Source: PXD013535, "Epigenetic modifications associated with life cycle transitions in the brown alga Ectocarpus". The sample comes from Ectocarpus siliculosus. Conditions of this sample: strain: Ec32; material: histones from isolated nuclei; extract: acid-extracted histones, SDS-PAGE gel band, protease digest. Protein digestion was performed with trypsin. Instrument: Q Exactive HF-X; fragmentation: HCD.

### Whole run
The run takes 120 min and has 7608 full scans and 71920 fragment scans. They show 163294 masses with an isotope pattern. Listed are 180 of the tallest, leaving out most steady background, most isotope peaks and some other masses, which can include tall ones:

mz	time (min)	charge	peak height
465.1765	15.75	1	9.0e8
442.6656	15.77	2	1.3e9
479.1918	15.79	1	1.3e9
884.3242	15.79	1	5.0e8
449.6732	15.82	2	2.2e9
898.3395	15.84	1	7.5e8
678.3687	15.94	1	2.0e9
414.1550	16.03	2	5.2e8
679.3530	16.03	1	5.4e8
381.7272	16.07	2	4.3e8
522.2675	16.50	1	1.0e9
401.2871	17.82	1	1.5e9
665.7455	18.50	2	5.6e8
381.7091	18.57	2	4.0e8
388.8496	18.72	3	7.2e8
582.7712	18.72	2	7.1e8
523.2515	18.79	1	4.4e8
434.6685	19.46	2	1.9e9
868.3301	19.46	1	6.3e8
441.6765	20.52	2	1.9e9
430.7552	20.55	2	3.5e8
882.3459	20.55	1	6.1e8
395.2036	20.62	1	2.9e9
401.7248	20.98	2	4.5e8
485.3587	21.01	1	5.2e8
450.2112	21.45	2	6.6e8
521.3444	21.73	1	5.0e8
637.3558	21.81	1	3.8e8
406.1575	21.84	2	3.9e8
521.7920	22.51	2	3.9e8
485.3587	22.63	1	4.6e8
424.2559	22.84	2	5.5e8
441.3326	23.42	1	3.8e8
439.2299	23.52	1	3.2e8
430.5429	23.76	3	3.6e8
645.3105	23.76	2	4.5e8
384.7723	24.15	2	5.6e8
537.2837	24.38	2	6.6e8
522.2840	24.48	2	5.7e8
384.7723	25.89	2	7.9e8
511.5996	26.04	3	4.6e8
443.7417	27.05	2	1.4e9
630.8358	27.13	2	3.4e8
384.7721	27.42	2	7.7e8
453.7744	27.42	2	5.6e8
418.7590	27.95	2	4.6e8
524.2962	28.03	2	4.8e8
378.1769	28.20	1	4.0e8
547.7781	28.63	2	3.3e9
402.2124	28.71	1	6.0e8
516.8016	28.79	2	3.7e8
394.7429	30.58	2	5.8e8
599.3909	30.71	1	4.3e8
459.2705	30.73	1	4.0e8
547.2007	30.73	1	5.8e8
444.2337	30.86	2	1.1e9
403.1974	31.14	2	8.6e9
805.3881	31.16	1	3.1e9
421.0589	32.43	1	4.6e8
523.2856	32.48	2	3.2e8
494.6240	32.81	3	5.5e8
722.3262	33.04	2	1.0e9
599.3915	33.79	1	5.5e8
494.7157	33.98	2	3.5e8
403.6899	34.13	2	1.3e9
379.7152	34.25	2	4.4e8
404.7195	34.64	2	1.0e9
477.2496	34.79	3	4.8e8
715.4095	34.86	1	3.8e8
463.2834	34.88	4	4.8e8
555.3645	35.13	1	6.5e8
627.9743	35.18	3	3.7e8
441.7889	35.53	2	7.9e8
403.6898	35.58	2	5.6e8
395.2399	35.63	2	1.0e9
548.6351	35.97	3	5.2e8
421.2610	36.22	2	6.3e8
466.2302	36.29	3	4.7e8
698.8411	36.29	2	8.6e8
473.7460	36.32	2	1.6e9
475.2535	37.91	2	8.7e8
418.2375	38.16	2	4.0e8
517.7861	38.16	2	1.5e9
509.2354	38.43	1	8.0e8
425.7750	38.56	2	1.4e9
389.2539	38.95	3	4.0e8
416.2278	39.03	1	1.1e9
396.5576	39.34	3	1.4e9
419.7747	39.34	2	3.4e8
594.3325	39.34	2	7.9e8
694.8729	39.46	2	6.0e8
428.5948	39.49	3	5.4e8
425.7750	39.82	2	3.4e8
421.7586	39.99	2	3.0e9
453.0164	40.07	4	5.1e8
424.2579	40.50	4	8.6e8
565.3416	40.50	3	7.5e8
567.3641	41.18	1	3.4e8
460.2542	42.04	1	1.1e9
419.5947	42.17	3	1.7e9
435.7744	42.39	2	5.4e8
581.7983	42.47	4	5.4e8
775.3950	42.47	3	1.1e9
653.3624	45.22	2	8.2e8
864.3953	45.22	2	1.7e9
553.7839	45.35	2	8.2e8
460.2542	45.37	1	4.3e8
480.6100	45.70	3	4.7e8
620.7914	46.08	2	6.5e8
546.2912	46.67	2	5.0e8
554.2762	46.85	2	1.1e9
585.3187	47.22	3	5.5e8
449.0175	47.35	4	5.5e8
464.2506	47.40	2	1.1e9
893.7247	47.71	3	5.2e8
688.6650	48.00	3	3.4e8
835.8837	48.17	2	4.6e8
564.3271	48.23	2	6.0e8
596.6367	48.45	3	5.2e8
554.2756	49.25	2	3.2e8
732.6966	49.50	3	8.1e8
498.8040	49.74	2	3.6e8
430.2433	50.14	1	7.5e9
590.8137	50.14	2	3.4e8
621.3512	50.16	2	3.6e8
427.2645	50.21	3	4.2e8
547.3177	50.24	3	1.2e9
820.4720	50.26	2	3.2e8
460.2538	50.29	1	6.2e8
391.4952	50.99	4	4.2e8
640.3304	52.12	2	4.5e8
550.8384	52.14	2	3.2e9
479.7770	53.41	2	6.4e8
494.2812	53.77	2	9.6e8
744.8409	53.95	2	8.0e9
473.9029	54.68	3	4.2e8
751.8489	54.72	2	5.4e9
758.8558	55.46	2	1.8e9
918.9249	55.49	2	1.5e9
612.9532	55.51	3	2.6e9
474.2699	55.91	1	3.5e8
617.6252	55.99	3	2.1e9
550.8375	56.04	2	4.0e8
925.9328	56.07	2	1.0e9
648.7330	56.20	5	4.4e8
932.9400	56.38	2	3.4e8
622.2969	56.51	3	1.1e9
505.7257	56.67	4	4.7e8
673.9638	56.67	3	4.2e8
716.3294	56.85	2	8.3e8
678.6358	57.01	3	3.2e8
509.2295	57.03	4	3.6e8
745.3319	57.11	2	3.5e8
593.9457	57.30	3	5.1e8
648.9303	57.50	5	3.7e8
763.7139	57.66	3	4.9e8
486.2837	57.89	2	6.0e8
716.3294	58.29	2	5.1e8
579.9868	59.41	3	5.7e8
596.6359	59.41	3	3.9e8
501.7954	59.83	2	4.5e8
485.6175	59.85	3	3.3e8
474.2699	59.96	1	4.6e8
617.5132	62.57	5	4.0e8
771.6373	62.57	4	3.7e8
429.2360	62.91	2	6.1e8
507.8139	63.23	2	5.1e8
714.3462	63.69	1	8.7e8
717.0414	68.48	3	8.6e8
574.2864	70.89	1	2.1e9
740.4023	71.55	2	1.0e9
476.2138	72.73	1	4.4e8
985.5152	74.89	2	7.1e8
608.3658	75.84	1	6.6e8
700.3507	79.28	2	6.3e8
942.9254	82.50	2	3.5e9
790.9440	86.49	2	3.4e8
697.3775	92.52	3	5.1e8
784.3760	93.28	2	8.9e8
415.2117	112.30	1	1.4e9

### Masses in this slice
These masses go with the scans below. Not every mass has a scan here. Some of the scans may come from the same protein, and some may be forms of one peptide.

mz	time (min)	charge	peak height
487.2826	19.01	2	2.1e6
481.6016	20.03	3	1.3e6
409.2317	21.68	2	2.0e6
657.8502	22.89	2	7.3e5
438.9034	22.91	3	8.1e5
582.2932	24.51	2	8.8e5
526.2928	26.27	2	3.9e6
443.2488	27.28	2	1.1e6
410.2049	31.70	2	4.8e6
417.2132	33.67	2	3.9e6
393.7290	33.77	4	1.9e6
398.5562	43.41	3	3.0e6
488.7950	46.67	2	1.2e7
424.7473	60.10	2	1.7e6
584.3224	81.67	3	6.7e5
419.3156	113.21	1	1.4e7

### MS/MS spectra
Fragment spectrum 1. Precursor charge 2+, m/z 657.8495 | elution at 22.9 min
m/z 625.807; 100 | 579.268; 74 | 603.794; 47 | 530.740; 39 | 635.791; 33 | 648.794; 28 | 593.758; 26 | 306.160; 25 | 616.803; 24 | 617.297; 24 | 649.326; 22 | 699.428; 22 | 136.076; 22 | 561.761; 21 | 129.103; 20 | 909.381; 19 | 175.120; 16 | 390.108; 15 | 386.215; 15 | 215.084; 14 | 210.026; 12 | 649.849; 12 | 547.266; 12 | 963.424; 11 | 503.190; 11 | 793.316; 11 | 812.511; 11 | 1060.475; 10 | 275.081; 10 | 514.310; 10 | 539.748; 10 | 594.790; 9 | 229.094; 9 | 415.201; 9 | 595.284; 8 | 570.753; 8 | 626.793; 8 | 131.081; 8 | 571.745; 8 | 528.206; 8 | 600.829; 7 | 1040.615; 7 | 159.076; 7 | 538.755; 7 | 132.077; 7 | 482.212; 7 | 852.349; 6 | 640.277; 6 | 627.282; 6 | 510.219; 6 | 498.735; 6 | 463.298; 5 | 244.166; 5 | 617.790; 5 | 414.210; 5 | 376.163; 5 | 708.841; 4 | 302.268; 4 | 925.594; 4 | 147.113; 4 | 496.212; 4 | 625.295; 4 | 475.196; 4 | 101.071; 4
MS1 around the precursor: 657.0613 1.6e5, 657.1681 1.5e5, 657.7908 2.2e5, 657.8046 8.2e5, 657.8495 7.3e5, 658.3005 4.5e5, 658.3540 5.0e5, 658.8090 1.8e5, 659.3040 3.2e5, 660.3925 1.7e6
What it could be:
1) NC[Carbamidomethyl]DLLGKKPNR - 99%
Fragment annotation:
175.120	y1
275.081	b2
386.215	y3
390.108	b3
463.298	y8(2+)
475.196	a4
503.190	b4
514.310	y4
600.829	y10(2+)
699.428	y6
812.511	y7
925.594	y8
1040.615	y9

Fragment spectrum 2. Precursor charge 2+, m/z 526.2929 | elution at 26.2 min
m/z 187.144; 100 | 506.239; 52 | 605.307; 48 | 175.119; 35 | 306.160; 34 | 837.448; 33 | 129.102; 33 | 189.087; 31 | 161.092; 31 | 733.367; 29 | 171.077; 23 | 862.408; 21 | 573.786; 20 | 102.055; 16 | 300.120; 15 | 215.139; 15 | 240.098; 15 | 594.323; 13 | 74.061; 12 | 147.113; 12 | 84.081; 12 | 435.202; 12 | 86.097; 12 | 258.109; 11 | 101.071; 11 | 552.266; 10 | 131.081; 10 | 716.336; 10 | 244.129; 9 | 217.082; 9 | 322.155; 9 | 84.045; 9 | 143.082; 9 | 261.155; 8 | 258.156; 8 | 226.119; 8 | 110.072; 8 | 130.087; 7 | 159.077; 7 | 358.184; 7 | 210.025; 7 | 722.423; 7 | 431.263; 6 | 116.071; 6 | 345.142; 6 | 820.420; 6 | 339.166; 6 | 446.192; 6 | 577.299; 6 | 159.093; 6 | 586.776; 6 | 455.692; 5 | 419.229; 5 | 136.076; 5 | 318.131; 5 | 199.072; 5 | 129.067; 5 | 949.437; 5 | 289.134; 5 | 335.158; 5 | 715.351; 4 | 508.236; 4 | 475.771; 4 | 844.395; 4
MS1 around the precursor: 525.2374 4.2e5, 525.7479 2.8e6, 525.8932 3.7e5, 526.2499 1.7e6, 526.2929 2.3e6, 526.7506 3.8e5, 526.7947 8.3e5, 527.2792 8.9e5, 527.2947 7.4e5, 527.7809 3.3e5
What it could be:
1) TIDKYGLNK - 99%
Fragment annotation:
74.061	a1
84.081	immonium K-NH3
86.097	immonium L/I
129.102	y1-H2O
130.087	y1-NH3
136.076	immonium Y
147.113	y1
187.144	a2
215.139	b2
244.129	y2-NH3
261.155	y2
419.229	y7(2+)
431.263	y4
475.771	y8(2+)
577.299	y5-NH3
594.323	y5
722.423	y6
820.420	y7-NH3
837.448	y7

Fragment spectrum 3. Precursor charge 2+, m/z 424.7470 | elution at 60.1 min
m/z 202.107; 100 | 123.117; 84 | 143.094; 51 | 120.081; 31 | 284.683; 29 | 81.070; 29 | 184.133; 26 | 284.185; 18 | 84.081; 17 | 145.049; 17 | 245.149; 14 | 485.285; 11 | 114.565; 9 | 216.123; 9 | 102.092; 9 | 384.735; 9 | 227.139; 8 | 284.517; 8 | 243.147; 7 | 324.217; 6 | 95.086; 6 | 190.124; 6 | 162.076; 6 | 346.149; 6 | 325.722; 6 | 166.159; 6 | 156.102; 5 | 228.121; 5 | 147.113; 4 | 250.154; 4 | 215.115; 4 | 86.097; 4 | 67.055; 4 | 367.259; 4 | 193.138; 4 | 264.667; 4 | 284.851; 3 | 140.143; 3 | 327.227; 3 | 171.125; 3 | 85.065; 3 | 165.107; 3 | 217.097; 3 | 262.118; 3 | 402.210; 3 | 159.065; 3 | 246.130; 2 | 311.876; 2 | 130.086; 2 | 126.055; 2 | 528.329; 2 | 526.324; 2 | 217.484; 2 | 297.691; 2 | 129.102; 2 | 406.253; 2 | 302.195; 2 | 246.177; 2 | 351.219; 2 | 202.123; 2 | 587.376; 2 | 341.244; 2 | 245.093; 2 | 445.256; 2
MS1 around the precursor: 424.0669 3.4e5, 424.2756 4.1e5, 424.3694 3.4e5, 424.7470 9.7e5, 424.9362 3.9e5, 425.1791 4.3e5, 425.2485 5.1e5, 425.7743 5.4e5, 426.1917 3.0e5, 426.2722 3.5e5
What it could be:
1) FNLDLVK - 90%
Fragment annotation:
84.081	immonium K-NH3
86.097	immonium L/I
120.081	immonium F
129.102	y1-H2O
130.086	y1-NH3
147.113	y1
245.093	b2-NH3
262.118	b2
587.376	y5

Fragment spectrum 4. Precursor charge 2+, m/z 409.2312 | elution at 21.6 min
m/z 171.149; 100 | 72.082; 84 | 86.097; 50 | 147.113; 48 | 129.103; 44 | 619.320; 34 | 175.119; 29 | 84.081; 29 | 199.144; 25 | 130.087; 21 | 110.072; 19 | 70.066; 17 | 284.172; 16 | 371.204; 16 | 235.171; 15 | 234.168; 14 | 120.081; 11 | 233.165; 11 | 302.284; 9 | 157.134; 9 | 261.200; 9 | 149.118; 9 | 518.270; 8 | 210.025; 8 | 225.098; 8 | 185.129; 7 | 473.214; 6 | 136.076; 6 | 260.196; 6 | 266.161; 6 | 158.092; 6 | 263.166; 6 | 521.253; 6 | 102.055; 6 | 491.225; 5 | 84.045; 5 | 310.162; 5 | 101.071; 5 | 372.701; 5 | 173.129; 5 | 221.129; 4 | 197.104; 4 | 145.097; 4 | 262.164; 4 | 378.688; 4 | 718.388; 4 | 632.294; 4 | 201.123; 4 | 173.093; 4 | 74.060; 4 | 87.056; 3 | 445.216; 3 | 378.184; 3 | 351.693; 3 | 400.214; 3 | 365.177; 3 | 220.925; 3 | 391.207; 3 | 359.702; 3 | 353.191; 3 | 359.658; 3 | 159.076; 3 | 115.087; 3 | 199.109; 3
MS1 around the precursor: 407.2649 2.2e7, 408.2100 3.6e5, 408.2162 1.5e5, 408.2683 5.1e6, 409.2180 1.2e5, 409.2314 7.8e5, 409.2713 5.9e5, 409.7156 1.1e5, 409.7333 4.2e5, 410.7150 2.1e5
What it could be:
1) VVTFSHK - 99%
Fragment annotation:
72.082	immonium V
74.060	immonium T
84.081	immonium K-NH3
110.072	immonium H
120.081	immonium F
129.103	y1-H2O
130.087	y1-NH3
147.113	y1
171.149	a2
173.129	int(VT-CO)
197.104	int(SH-CO)
199.144	b2
201.123	int(VT)
225.098	int(SH)
266.161	y2-H2O
284.172	y2
310.162	y5(2+)
353.191	y3-H2O
359.702	y6(2+)
371.204	y3
473.214	int(TFSH)
518.270	y4
619.320	y5
718.388	y6

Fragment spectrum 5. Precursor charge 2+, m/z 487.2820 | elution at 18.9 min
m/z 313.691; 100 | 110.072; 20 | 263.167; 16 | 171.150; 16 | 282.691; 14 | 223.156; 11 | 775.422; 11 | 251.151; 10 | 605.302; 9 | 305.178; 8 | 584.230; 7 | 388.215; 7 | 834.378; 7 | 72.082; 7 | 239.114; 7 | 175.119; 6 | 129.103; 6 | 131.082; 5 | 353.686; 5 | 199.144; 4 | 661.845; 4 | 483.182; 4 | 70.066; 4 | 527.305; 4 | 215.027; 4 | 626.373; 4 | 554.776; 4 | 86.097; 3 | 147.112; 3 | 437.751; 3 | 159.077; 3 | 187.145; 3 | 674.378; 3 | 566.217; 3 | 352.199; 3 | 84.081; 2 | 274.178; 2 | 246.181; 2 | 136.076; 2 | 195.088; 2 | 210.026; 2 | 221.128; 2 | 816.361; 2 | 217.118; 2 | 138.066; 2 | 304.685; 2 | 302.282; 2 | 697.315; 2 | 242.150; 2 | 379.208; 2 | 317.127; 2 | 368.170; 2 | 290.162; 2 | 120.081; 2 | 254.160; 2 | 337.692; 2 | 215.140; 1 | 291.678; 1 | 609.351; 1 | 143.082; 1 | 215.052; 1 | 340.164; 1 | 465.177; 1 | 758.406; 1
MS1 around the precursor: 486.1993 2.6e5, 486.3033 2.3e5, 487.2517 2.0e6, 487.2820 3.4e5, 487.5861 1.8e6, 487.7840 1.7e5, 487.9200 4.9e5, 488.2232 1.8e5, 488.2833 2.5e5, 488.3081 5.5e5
Against scan 4, the neutral mass is about 156.10 Da heavier. Recurring here: scan 4's b2. Shifted by that mass, divided by the ion's charge: scan 4's y3 to 527.305 (y4 here), y4 to 674.378 (y5 here), y5 to 775.422 (y6 here), y5(2+) to 388.215 (y6(2+) here), y6(2+) to 437.751 (y7(2+) here).
What it could be:
1) VVTFSHKR - 98%
Fragment annotation:
72.082	immonium V
84.081	immonium K-NH3
110.072	immonium H
120.081	immonium F
171.150	a2
175.119	y1
199.144	b2
337.692	y5(2+)
379.208	y6-H2O(2+)
388.215	y6(2+)
437.751	y7(2+)
527.305	y4
674.378	y5
775.422	y6

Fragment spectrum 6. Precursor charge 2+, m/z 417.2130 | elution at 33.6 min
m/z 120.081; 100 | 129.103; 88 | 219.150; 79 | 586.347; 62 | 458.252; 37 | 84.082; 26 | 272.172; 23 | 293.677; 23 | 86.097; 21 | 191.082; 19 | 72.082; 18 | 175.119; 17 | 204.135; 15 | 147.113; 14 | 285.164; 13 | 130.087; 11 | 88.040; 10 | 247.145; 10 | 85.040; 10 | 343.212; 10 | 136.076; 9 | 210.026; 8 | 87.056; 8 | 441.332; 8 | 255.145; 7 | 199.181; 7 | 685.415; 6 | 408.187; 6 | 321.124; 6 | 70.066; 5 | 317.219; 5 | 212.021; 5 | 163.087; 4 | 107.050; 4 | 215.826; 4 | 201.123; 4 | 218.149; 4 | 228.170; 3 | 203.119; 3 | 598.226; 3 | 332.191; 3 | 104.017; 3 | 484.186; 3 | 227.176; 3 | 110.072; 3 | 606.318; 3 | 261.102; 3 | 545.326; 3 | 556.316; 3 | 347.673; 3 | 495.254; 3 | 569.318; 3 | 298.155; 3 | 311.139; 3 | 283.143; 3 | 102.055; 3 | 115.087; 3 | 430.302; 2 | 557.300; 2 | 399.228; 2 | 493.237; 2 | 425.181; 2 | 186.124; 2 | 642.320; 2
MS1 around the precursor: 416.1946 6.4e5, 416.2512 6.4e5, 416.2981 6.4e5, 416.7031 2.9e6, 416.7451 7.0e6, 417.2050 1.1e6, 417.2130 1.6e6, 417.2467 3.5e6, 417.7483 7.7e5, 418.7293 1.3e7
What it could be:
1) NC[Propionamide]DLLGK - 40%
2) anything else - 60%
Fragment annotation:
84.082	immonium K-NH3
86.097	immonium L/I
87.056	a1
88.040	immonium D
129.103	y1-H2O
130.087	y1-NH3
147.113	y1
186.124	y2-H2O
204.135	y2
261.102	a2
317.219	y3
430.302	y4
545.326	y5

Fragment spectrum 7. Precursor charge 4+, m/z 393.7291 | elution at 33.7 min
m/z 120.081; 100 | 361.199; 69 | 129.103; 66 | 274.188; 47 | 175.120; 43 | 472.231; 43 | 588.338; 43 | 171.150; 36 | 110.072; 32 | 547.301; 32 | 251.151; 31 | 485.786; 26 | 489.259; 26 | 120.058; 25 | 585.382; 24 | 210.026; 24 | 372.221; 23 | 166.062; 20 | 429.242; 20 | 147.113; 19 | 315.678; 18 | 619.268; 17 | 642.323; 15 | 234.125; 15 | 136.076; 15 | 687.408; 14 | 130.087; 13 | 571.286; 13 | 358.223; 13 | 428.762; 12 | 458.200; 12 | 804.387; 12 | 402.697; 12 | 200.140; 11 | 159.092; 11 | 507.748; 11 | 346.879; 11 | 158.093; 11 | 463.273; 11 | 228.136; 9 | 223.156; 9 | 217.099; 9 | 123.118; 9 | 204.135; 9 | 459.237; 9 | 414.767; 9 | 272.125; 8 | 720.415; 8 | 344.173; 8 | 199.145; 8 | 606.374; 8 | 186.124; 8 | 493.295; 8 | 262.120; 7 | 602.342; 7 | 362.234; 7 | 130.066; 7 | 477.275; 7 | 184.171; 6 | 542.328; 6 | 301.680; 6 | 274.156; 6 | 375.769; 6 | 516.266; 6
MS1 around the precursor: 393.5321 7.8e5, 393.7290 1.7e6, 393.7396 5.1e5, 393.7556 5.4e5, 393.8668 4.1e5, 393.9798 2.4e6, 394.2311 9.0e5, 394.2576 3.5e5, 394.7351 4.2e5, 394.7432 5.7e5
What it could be:
1) IHKVQHLNLQWR - 99%
Fragment annotation:
110.072	immonium H
158.093	y1-NH3
159.092	immonium W
175.120	y1
223.156	a2
251.151	b2
344.173	y2-NH3
361.199	y2
372.221	b6(2+)
428.762	b7(2+)
472.231	y3-NH3
477.275	b8-NH3(2+)
485.786	b8(2+)
489.259	y3
542.328	b9(2+)
602.342	y4
606.374	b5

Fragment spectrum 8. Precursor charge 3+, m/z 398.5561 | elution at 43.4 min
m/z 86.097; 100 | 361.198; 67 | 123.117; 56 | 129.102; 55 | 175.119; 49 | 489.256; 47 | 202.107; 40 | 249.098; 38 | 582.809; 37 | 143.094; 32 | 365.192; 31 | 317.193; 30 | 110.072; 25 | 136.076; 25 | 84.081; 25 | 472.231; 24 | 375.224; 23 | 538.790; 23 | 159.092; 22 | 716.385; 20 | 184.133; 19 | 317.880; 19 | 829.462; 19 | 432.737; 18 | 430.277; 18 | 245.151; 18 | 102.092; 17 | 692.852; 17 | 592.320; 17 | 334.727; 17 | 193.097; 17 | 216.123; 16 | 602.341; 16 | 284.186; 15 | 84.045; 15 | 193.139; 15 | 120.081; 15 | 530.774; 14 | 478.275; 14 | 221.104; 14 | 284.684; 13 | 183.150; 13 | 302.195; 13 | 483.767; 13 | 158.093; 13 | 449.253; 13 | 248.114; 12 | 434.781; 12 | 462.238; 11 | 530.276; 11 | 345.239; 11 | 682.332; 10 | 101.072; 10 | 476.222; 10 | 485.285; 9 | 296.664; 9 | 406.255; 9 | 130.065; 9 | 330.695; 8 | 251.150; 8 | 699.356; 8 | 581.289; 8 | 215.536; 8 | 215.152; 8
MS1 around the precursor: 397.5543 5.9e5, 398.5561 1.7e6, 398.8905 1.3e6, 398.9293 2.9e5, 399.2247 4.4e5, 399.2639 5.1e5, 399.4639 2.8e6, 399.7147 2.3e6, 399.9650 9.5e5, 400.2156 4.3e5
Against scan 7, this peptide measures about 378.24 Da lighter. Recurring here: that scan's y1, y2, y3 and y4. Shifted by that mass, divided by the ion's charge: scan 7's b8(2+) to 296.664 (b5(2+) here).
What it could be:
1) VQHLNLQWR - 99%
Fragment annotation:
84.045	immonium Q-NH3
86.097	immonium L/I
101.072	immonium Q
110.072	immonium H
158.093	y1-NH3
159.092	immonium W
175.119	y1
296.664	b5(2+)
361.198	y2
365.192	b3
472.231	y3-NH3
478.275	b4
483.767	y7(2+)
489.256	y3
592.320	b5
602.341	y4
699.356	y5-NH3
716.385	y5
829.462	y6

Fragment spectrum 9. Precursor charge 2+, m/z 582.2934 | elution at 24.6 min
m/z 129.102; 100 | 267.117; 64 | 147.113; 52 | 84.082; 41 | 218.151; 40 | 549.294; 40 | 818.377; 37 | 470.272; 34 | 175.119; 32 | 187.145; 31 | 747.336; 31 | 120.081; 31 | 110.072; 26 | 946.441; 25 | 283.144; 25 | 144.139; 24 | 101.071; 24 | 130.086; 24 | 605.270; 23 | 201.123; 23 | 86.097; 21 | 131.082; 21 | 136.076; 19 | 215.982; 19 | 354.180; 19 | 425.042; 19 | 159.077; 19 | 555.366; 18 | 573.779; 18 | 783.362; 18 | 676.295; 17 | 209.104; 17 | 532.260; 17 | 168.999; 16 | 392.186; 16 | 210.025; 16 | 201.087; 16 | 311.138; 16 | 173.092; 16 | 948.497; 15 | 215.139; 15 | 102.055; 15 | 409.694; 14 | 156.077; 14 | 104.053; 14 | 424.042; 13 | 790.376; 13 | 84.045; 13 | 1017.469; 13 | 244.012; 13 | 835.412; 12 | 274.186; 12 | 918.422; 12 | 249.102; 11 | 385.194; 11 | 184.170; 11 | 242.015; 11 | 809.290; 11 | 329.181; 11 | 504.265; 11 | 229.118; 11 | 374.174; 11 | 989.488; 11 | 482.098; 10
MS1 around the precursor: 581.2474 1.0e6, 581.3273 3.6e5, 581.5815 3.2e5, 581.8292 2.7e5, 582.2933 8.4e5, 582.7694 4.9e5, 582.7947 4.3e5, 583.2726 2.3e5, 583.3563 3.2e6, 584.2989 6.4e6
What it could be:
1) RFDADAAAQAK - 99%
Fragment annotation:
84.045	immonium Q-NH3
84.082	immonium K-NH3
101.071	immonium Q
120.081	immonium F
129.102	y1-H2O
130.086	y1-NH3
147.113	y1
201.123	y2-NH3
218.151	y2
329.181	y3-NH3
374.174	b7(2+)
409.694	b8(2+)
573.779	parent-NH3(2+)
605.270	b5
676.295	b6
747.336	b7
818.377	b8
946.441	b9
989.488	y10-H2O
1017.469	b10

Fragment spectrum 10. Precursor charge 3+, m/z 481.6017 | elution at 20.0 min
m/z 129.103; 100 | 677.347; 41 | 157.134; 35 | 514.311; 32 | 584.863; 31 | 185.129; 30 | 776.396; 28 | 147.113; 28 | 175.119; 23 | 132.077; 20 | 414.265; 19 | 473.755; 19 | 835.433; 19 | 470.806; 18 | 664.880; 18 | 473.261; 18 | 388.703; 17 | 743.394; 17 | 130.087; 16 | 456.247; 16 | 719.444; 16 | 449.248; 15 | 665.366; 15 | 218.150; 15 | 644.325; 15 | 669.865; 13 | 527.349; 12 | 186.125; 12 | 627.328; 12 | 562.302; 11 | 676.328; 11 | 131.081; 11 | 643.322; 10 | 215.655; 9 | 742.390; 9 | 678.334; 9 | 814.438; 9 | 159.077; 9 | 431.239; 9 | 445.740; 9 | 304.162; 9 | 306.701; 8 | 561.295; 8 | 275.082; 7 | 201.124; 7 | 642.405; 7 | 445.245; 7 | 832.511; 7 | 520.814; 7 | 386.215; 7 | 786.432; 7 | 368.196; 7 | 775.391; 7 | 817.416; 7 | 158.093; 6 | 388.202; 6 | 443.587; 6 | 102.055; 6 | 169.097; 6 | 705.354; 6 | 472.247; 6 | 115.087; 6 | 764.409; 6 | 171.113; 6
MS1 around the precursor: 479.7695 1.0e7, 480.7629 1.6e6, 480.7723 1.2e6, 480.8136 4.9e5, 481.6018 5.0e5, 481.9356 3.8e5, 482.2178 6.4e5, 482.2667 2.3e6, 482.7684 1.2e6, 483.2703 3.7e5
Against scan 1, this peptide measures about 128.10 Da heavier. The peaks in common include scan 1's b2. Shifted by that mass, divided by the ion's charge: that scan's y3 to 514.311 (y4 here), y4 to 642.405 (y5 here), y8(2+) to 527.349 (y9(2+) here), y10(2+) to 664.880 (y11(2+) here).
What it could be:
1) NC[Carbamidomethyl]DLLGKKPNRK - 99%
Fragment annotation:
129.103	y1-H2O
130.087	y1-NH3
147.113	y1
275.082	b2
414.265	y7(2+)
443.587	y11(3+)
456.247	b8-H2O(2+)
470.806	y8(2+)
514.311	y4
527.349	y9(2+)
584.863	y10(2+)
642.405	y5
664.880	y11(2+)

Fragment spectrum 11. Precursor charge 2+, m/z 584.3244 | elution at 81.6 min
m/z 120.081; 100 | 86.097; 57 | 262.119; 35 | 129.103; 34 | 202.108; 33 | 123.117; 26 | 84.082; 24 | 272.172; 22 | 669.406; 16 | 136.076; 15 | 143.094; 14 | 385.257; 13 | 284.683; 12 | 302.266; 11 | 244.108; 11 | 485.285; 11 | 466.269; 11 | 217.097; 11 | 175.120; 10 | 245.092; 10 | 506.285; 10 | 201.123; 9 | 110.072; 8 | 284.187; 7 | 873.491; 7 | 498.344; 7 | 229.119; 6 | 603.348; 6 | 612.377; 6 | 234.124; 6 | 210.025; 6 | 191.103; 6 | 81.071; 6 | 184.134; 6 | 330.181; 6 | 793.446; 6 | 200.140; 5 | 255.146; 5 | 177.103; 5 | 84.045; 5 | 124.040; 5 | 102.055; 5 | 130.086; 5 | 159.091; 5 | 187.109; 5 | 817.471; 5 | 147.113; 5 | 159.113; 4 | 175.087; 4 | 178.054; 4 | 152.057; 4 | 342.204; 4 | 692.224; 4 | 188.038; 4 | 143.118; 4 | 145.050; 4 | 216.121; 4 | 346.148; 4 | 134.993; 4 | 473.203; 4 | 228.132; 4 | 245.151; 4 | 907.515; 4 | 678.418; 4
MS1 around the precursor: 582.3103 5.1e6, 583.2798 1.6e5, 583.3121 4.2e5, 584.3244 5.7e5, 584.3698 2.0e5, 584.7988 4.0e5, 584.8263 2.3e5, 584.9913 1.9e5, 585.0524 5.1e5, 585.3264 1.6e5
What it could be:
1) FNLDLVKFTA - 80%
2) anything else - 20%
Fragment annotation:
84.082	immonium K-NH3
86.097	immonium L/I
120.081	immonium F
191.103	y2
234.124	a2
244.108	b2-H2O
245.092	b2-NH3
262.119	b2
342.204	int(LDL)
466.269	y4
473.203	b4-NH3
678.418	y6
793.446	y7

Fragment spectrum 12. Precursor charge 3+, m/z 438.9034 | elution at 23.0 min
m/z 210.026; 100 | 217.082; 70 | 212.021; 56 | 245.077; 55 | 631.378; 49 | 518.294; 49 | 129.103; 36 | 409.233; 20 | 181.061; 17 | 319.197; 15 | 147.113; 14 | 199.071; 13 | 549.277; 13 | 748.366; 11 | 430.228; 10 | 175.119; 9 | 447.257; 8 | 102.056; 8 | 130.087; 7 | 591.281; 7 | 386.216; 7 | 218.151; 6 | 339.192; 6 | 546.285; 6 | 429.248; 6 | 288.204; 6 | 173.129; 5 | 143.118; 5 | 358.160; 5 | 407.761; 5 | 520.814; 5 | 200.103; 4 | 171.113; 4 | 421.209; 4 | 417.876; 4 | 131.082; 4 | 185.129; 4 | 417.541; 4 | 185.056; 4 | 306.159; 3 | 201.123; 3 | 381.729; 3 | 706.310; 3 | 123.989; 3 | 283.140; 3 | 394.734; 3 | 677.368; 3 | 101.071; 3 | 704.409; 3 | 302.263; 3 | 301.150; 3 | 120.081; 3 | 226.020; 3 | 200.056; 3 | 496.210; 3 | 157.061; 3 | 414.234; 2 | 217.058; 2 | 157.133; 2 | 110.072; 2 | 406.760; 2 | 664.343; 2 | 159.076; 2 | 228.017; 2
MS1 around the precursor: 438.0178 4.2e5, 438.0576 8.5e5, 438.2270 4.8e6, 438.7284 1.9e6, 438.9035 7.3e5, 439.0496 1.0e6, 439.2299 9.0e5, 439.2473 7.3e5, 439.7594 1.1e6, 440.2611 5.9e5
Against scan 10, the neutral mass is about 128.09 Da lighter. Moved by the same mass, divided by the ion's charge: that scan's y4 to 386.216 (y3 here), y8(2+) to 406.760 (y7(2+) here), y10(2+) to 520.814 (y9(2+) here).
What it could be:
1) NC[Carbamidomethyl]DLLGKKPNR - 50%
2) anything else - 50%
Fragment annotation:
175.119	y1
386.216	y3
406.760	y7(2+)
520.814	y9(2+)

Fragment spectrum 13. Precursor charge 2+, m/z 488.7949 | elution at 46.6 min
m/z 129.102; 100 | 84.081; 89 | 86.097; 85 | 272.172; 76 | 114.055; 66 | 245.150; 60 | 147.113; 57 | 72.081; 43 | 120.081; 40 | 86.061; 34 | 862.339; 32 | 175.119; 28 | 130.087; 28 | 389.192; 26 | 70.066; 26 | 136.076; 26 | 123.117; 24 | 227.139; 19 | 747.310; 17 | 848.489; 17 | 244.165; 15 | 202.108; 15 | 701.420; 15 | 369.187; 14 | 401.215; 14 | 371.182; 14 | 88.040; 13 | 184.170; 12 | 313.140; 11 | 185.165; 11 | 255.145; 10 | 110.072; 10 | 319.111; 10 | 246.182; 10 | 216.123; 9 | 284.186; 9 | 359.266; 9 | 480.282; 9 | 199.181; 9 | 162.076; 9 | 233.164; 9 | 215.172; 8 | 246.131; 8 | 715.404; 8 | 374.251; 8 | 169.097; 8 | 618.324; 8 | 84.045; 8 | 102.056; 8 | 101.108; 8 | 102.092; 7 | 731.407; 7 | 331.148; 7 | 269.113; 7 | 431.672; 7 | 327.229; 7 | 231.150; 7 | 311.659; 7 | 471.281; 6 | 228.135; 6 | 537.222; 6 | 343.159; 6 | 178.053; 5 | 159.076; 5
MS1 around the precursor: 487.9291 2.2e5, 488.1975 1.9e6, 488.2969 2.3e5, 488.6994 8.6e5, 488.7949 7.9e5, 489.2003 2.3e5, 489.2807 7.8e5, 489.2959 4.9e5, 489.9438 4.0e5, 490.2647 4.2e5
What it could be:
1) KFNLDLVK - 99%
Fragment annotation:
72.081	immonium V
84.081	immonium K-NH3
86.097	immonium L/I
88.040	immonium D
101.108	a1
120.081	immonium F
129.102	y1-H2O
130.087	y1-NH3
147.113	y1
246.182	y2
343.159	int(NLD)
359.266	y3
480.282	parent-NH3(2+)
618.324	b5
701.420	y6
731.407	b6
848.489	y7

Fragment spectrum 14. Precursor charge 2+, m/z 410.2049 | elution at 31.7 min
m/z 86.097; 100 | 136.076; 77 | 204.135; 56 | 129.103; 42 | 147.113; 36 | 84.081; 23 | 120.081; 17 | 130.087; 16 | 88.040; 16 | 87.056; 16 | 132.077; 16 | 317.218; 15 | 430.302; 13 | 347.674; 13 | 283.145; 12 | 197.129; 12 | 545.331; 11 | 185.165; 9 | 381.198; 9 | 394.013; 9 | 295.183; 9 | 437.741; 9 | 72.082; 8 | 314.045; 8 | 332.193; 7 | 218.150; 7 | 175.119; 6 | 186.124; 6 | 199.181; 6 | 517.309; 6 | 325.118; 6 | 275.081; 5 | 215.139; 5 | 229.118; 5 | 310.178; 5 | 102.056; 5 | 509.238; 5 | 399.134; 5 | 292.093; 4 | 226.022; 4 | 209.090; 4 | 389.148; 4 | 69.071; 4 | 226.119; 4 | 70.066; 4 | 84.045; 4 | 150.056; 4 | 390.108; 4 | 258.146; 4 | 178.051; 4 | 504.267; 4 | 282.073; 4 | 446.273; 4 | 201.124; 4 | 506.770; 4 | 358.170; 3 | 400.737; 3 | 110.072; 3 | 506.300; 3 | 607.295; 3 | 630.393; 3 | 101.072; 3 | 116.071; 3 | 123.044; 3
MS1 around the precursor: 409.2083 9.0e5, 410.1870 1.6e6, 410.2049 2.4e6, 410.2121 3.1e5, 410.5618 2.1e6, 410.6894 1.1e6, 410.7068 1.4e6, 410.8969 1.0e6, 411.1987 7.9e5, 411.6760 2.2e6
Against scan 1, the neutral mass is about 495.29 Da lighter. The peaks in common include that scan's b2 and b3. Moved by the same mass: scan 1's y6 to 204.135 (y2 here), y7 to 317.218 (y3 here), y8 to 430.302 (y4 here), y9 to 545.331 (y5 here).
What it could be:
1) NC[Carbamidomethyl]DLLGK - 99%
Fragment annotation:
84.081	immonium K-NH3
86.097	immonium L/I
87.056	a1
88.040	immonium D
129.103	y1-H2O
130.087	y1-NH3
147.113	y1
186.124	y2-H2O
204.135	y2
275.081	b2
317.218	y3
389.148	int(C[Carbamidomethyl]DL)
390.108	b3
430.302	y4
545.331	y5

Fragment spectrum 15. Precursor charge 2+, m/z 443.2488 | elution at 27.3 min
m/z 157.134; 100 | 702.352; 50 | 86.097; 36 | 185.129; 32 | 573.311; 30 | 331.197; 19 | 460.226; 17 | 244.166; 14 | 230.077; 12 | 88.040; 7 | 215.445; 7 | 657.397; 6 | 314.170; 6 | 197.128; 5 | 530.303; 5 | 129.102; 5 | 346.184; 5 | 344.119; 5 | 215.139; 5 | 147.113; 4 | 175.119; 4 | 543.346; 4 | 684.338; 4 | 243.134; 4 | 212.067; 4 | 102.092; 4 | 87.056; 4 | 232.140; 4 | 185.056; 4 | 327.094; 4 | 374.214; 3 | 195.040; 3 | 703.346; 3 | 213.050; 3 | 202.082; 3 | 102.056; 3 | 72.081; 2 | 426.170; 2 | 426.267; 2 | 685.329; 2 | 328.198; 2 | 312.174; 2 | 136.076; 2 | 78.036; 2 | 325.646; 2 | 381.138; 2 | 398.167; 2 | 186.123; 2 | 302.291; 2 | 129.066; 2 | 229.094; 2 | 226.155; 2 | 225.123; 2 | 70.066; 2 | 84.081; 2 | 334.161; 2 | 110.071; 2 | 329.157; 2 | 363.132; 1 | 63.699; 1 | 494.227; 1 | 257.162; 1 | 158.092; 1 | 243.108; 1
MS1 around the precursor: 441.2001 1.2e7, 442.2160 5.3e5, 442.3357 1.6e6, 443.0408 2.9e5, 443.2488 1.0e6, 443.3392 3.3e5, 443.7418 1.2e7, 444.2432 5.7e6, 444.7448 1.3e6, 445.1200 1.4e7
What it could be:
1) TKVPNNGR - 45%
2) AGGGLGVGAAR - 15%
3) anything else - 40%
More than one sequence is compatible with the scan.
Fragment annotation (top candidate):
70.066	immonium P
72.081	immonium V
84.081	immonium K-NH3
87.056	immonium N
158.092	y1-NH3
175.119	y1
232.140	y2
329.157	y3-NH3
346.184	y3
426.267	b4
460.226	y4

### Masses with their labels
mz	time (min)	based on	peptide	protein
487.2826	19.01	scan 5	VVTFSHKR	PRPL
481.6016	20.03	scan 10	NC[Carbamidomethyl]DLLGKKPNRK	PRPL
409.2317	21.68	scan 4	VVTFSHK	PRPL
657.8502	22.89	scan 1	NC[Carbamidomethyl]DLLGKKPNR	PRPL
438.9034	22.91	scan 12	NC[Carbamidomethyl]DLLGKKPNR (uncertain)	PRPL, if the peptide is right
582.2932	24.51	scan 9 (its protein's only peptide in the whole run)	RFDADAAAQAK	DJ-1/PfpI domain-containing protein (D8LBT2) (rests on one peptide)
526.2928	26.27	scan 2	TIDKYGLNK	PRPL
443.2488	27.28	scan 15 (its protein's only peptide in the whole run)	TKVPNNGR (only a guess)	C2 domain containing protein (D8LEV4), if the peptide is right (rests on one peptide)
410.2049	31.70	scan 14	NC[Carbamidomethyl]DLLGK	PRPL
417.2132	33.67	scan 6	NC[Propionamide]DLLGK (only a guess)	PRPL, if the peptide is right
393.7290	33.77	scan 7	IHKVQHLNLQWR	PRPL
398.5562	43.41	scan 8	VQHLNLQWR	PRPL
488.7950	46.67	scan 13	KFNLDLVK	PRPL
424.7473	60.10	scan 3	FNLDLVK	PRPL
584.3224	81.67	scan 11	FNLDLVKFTA (uncertain)	PRPL, if the peptide is right
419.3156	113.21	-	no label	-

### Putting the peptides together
- Scans 1, 2, 3, 4, 5, 7, 8, 10, 13 and 14: 10 peptides of 50S ribosomal protein L28 (PRPL, D7G312). These scans cover residues 52-63, 66-85, 107-115 and 119-126 of its 129 residues. Scans 6, 11 and 12 may belong here too.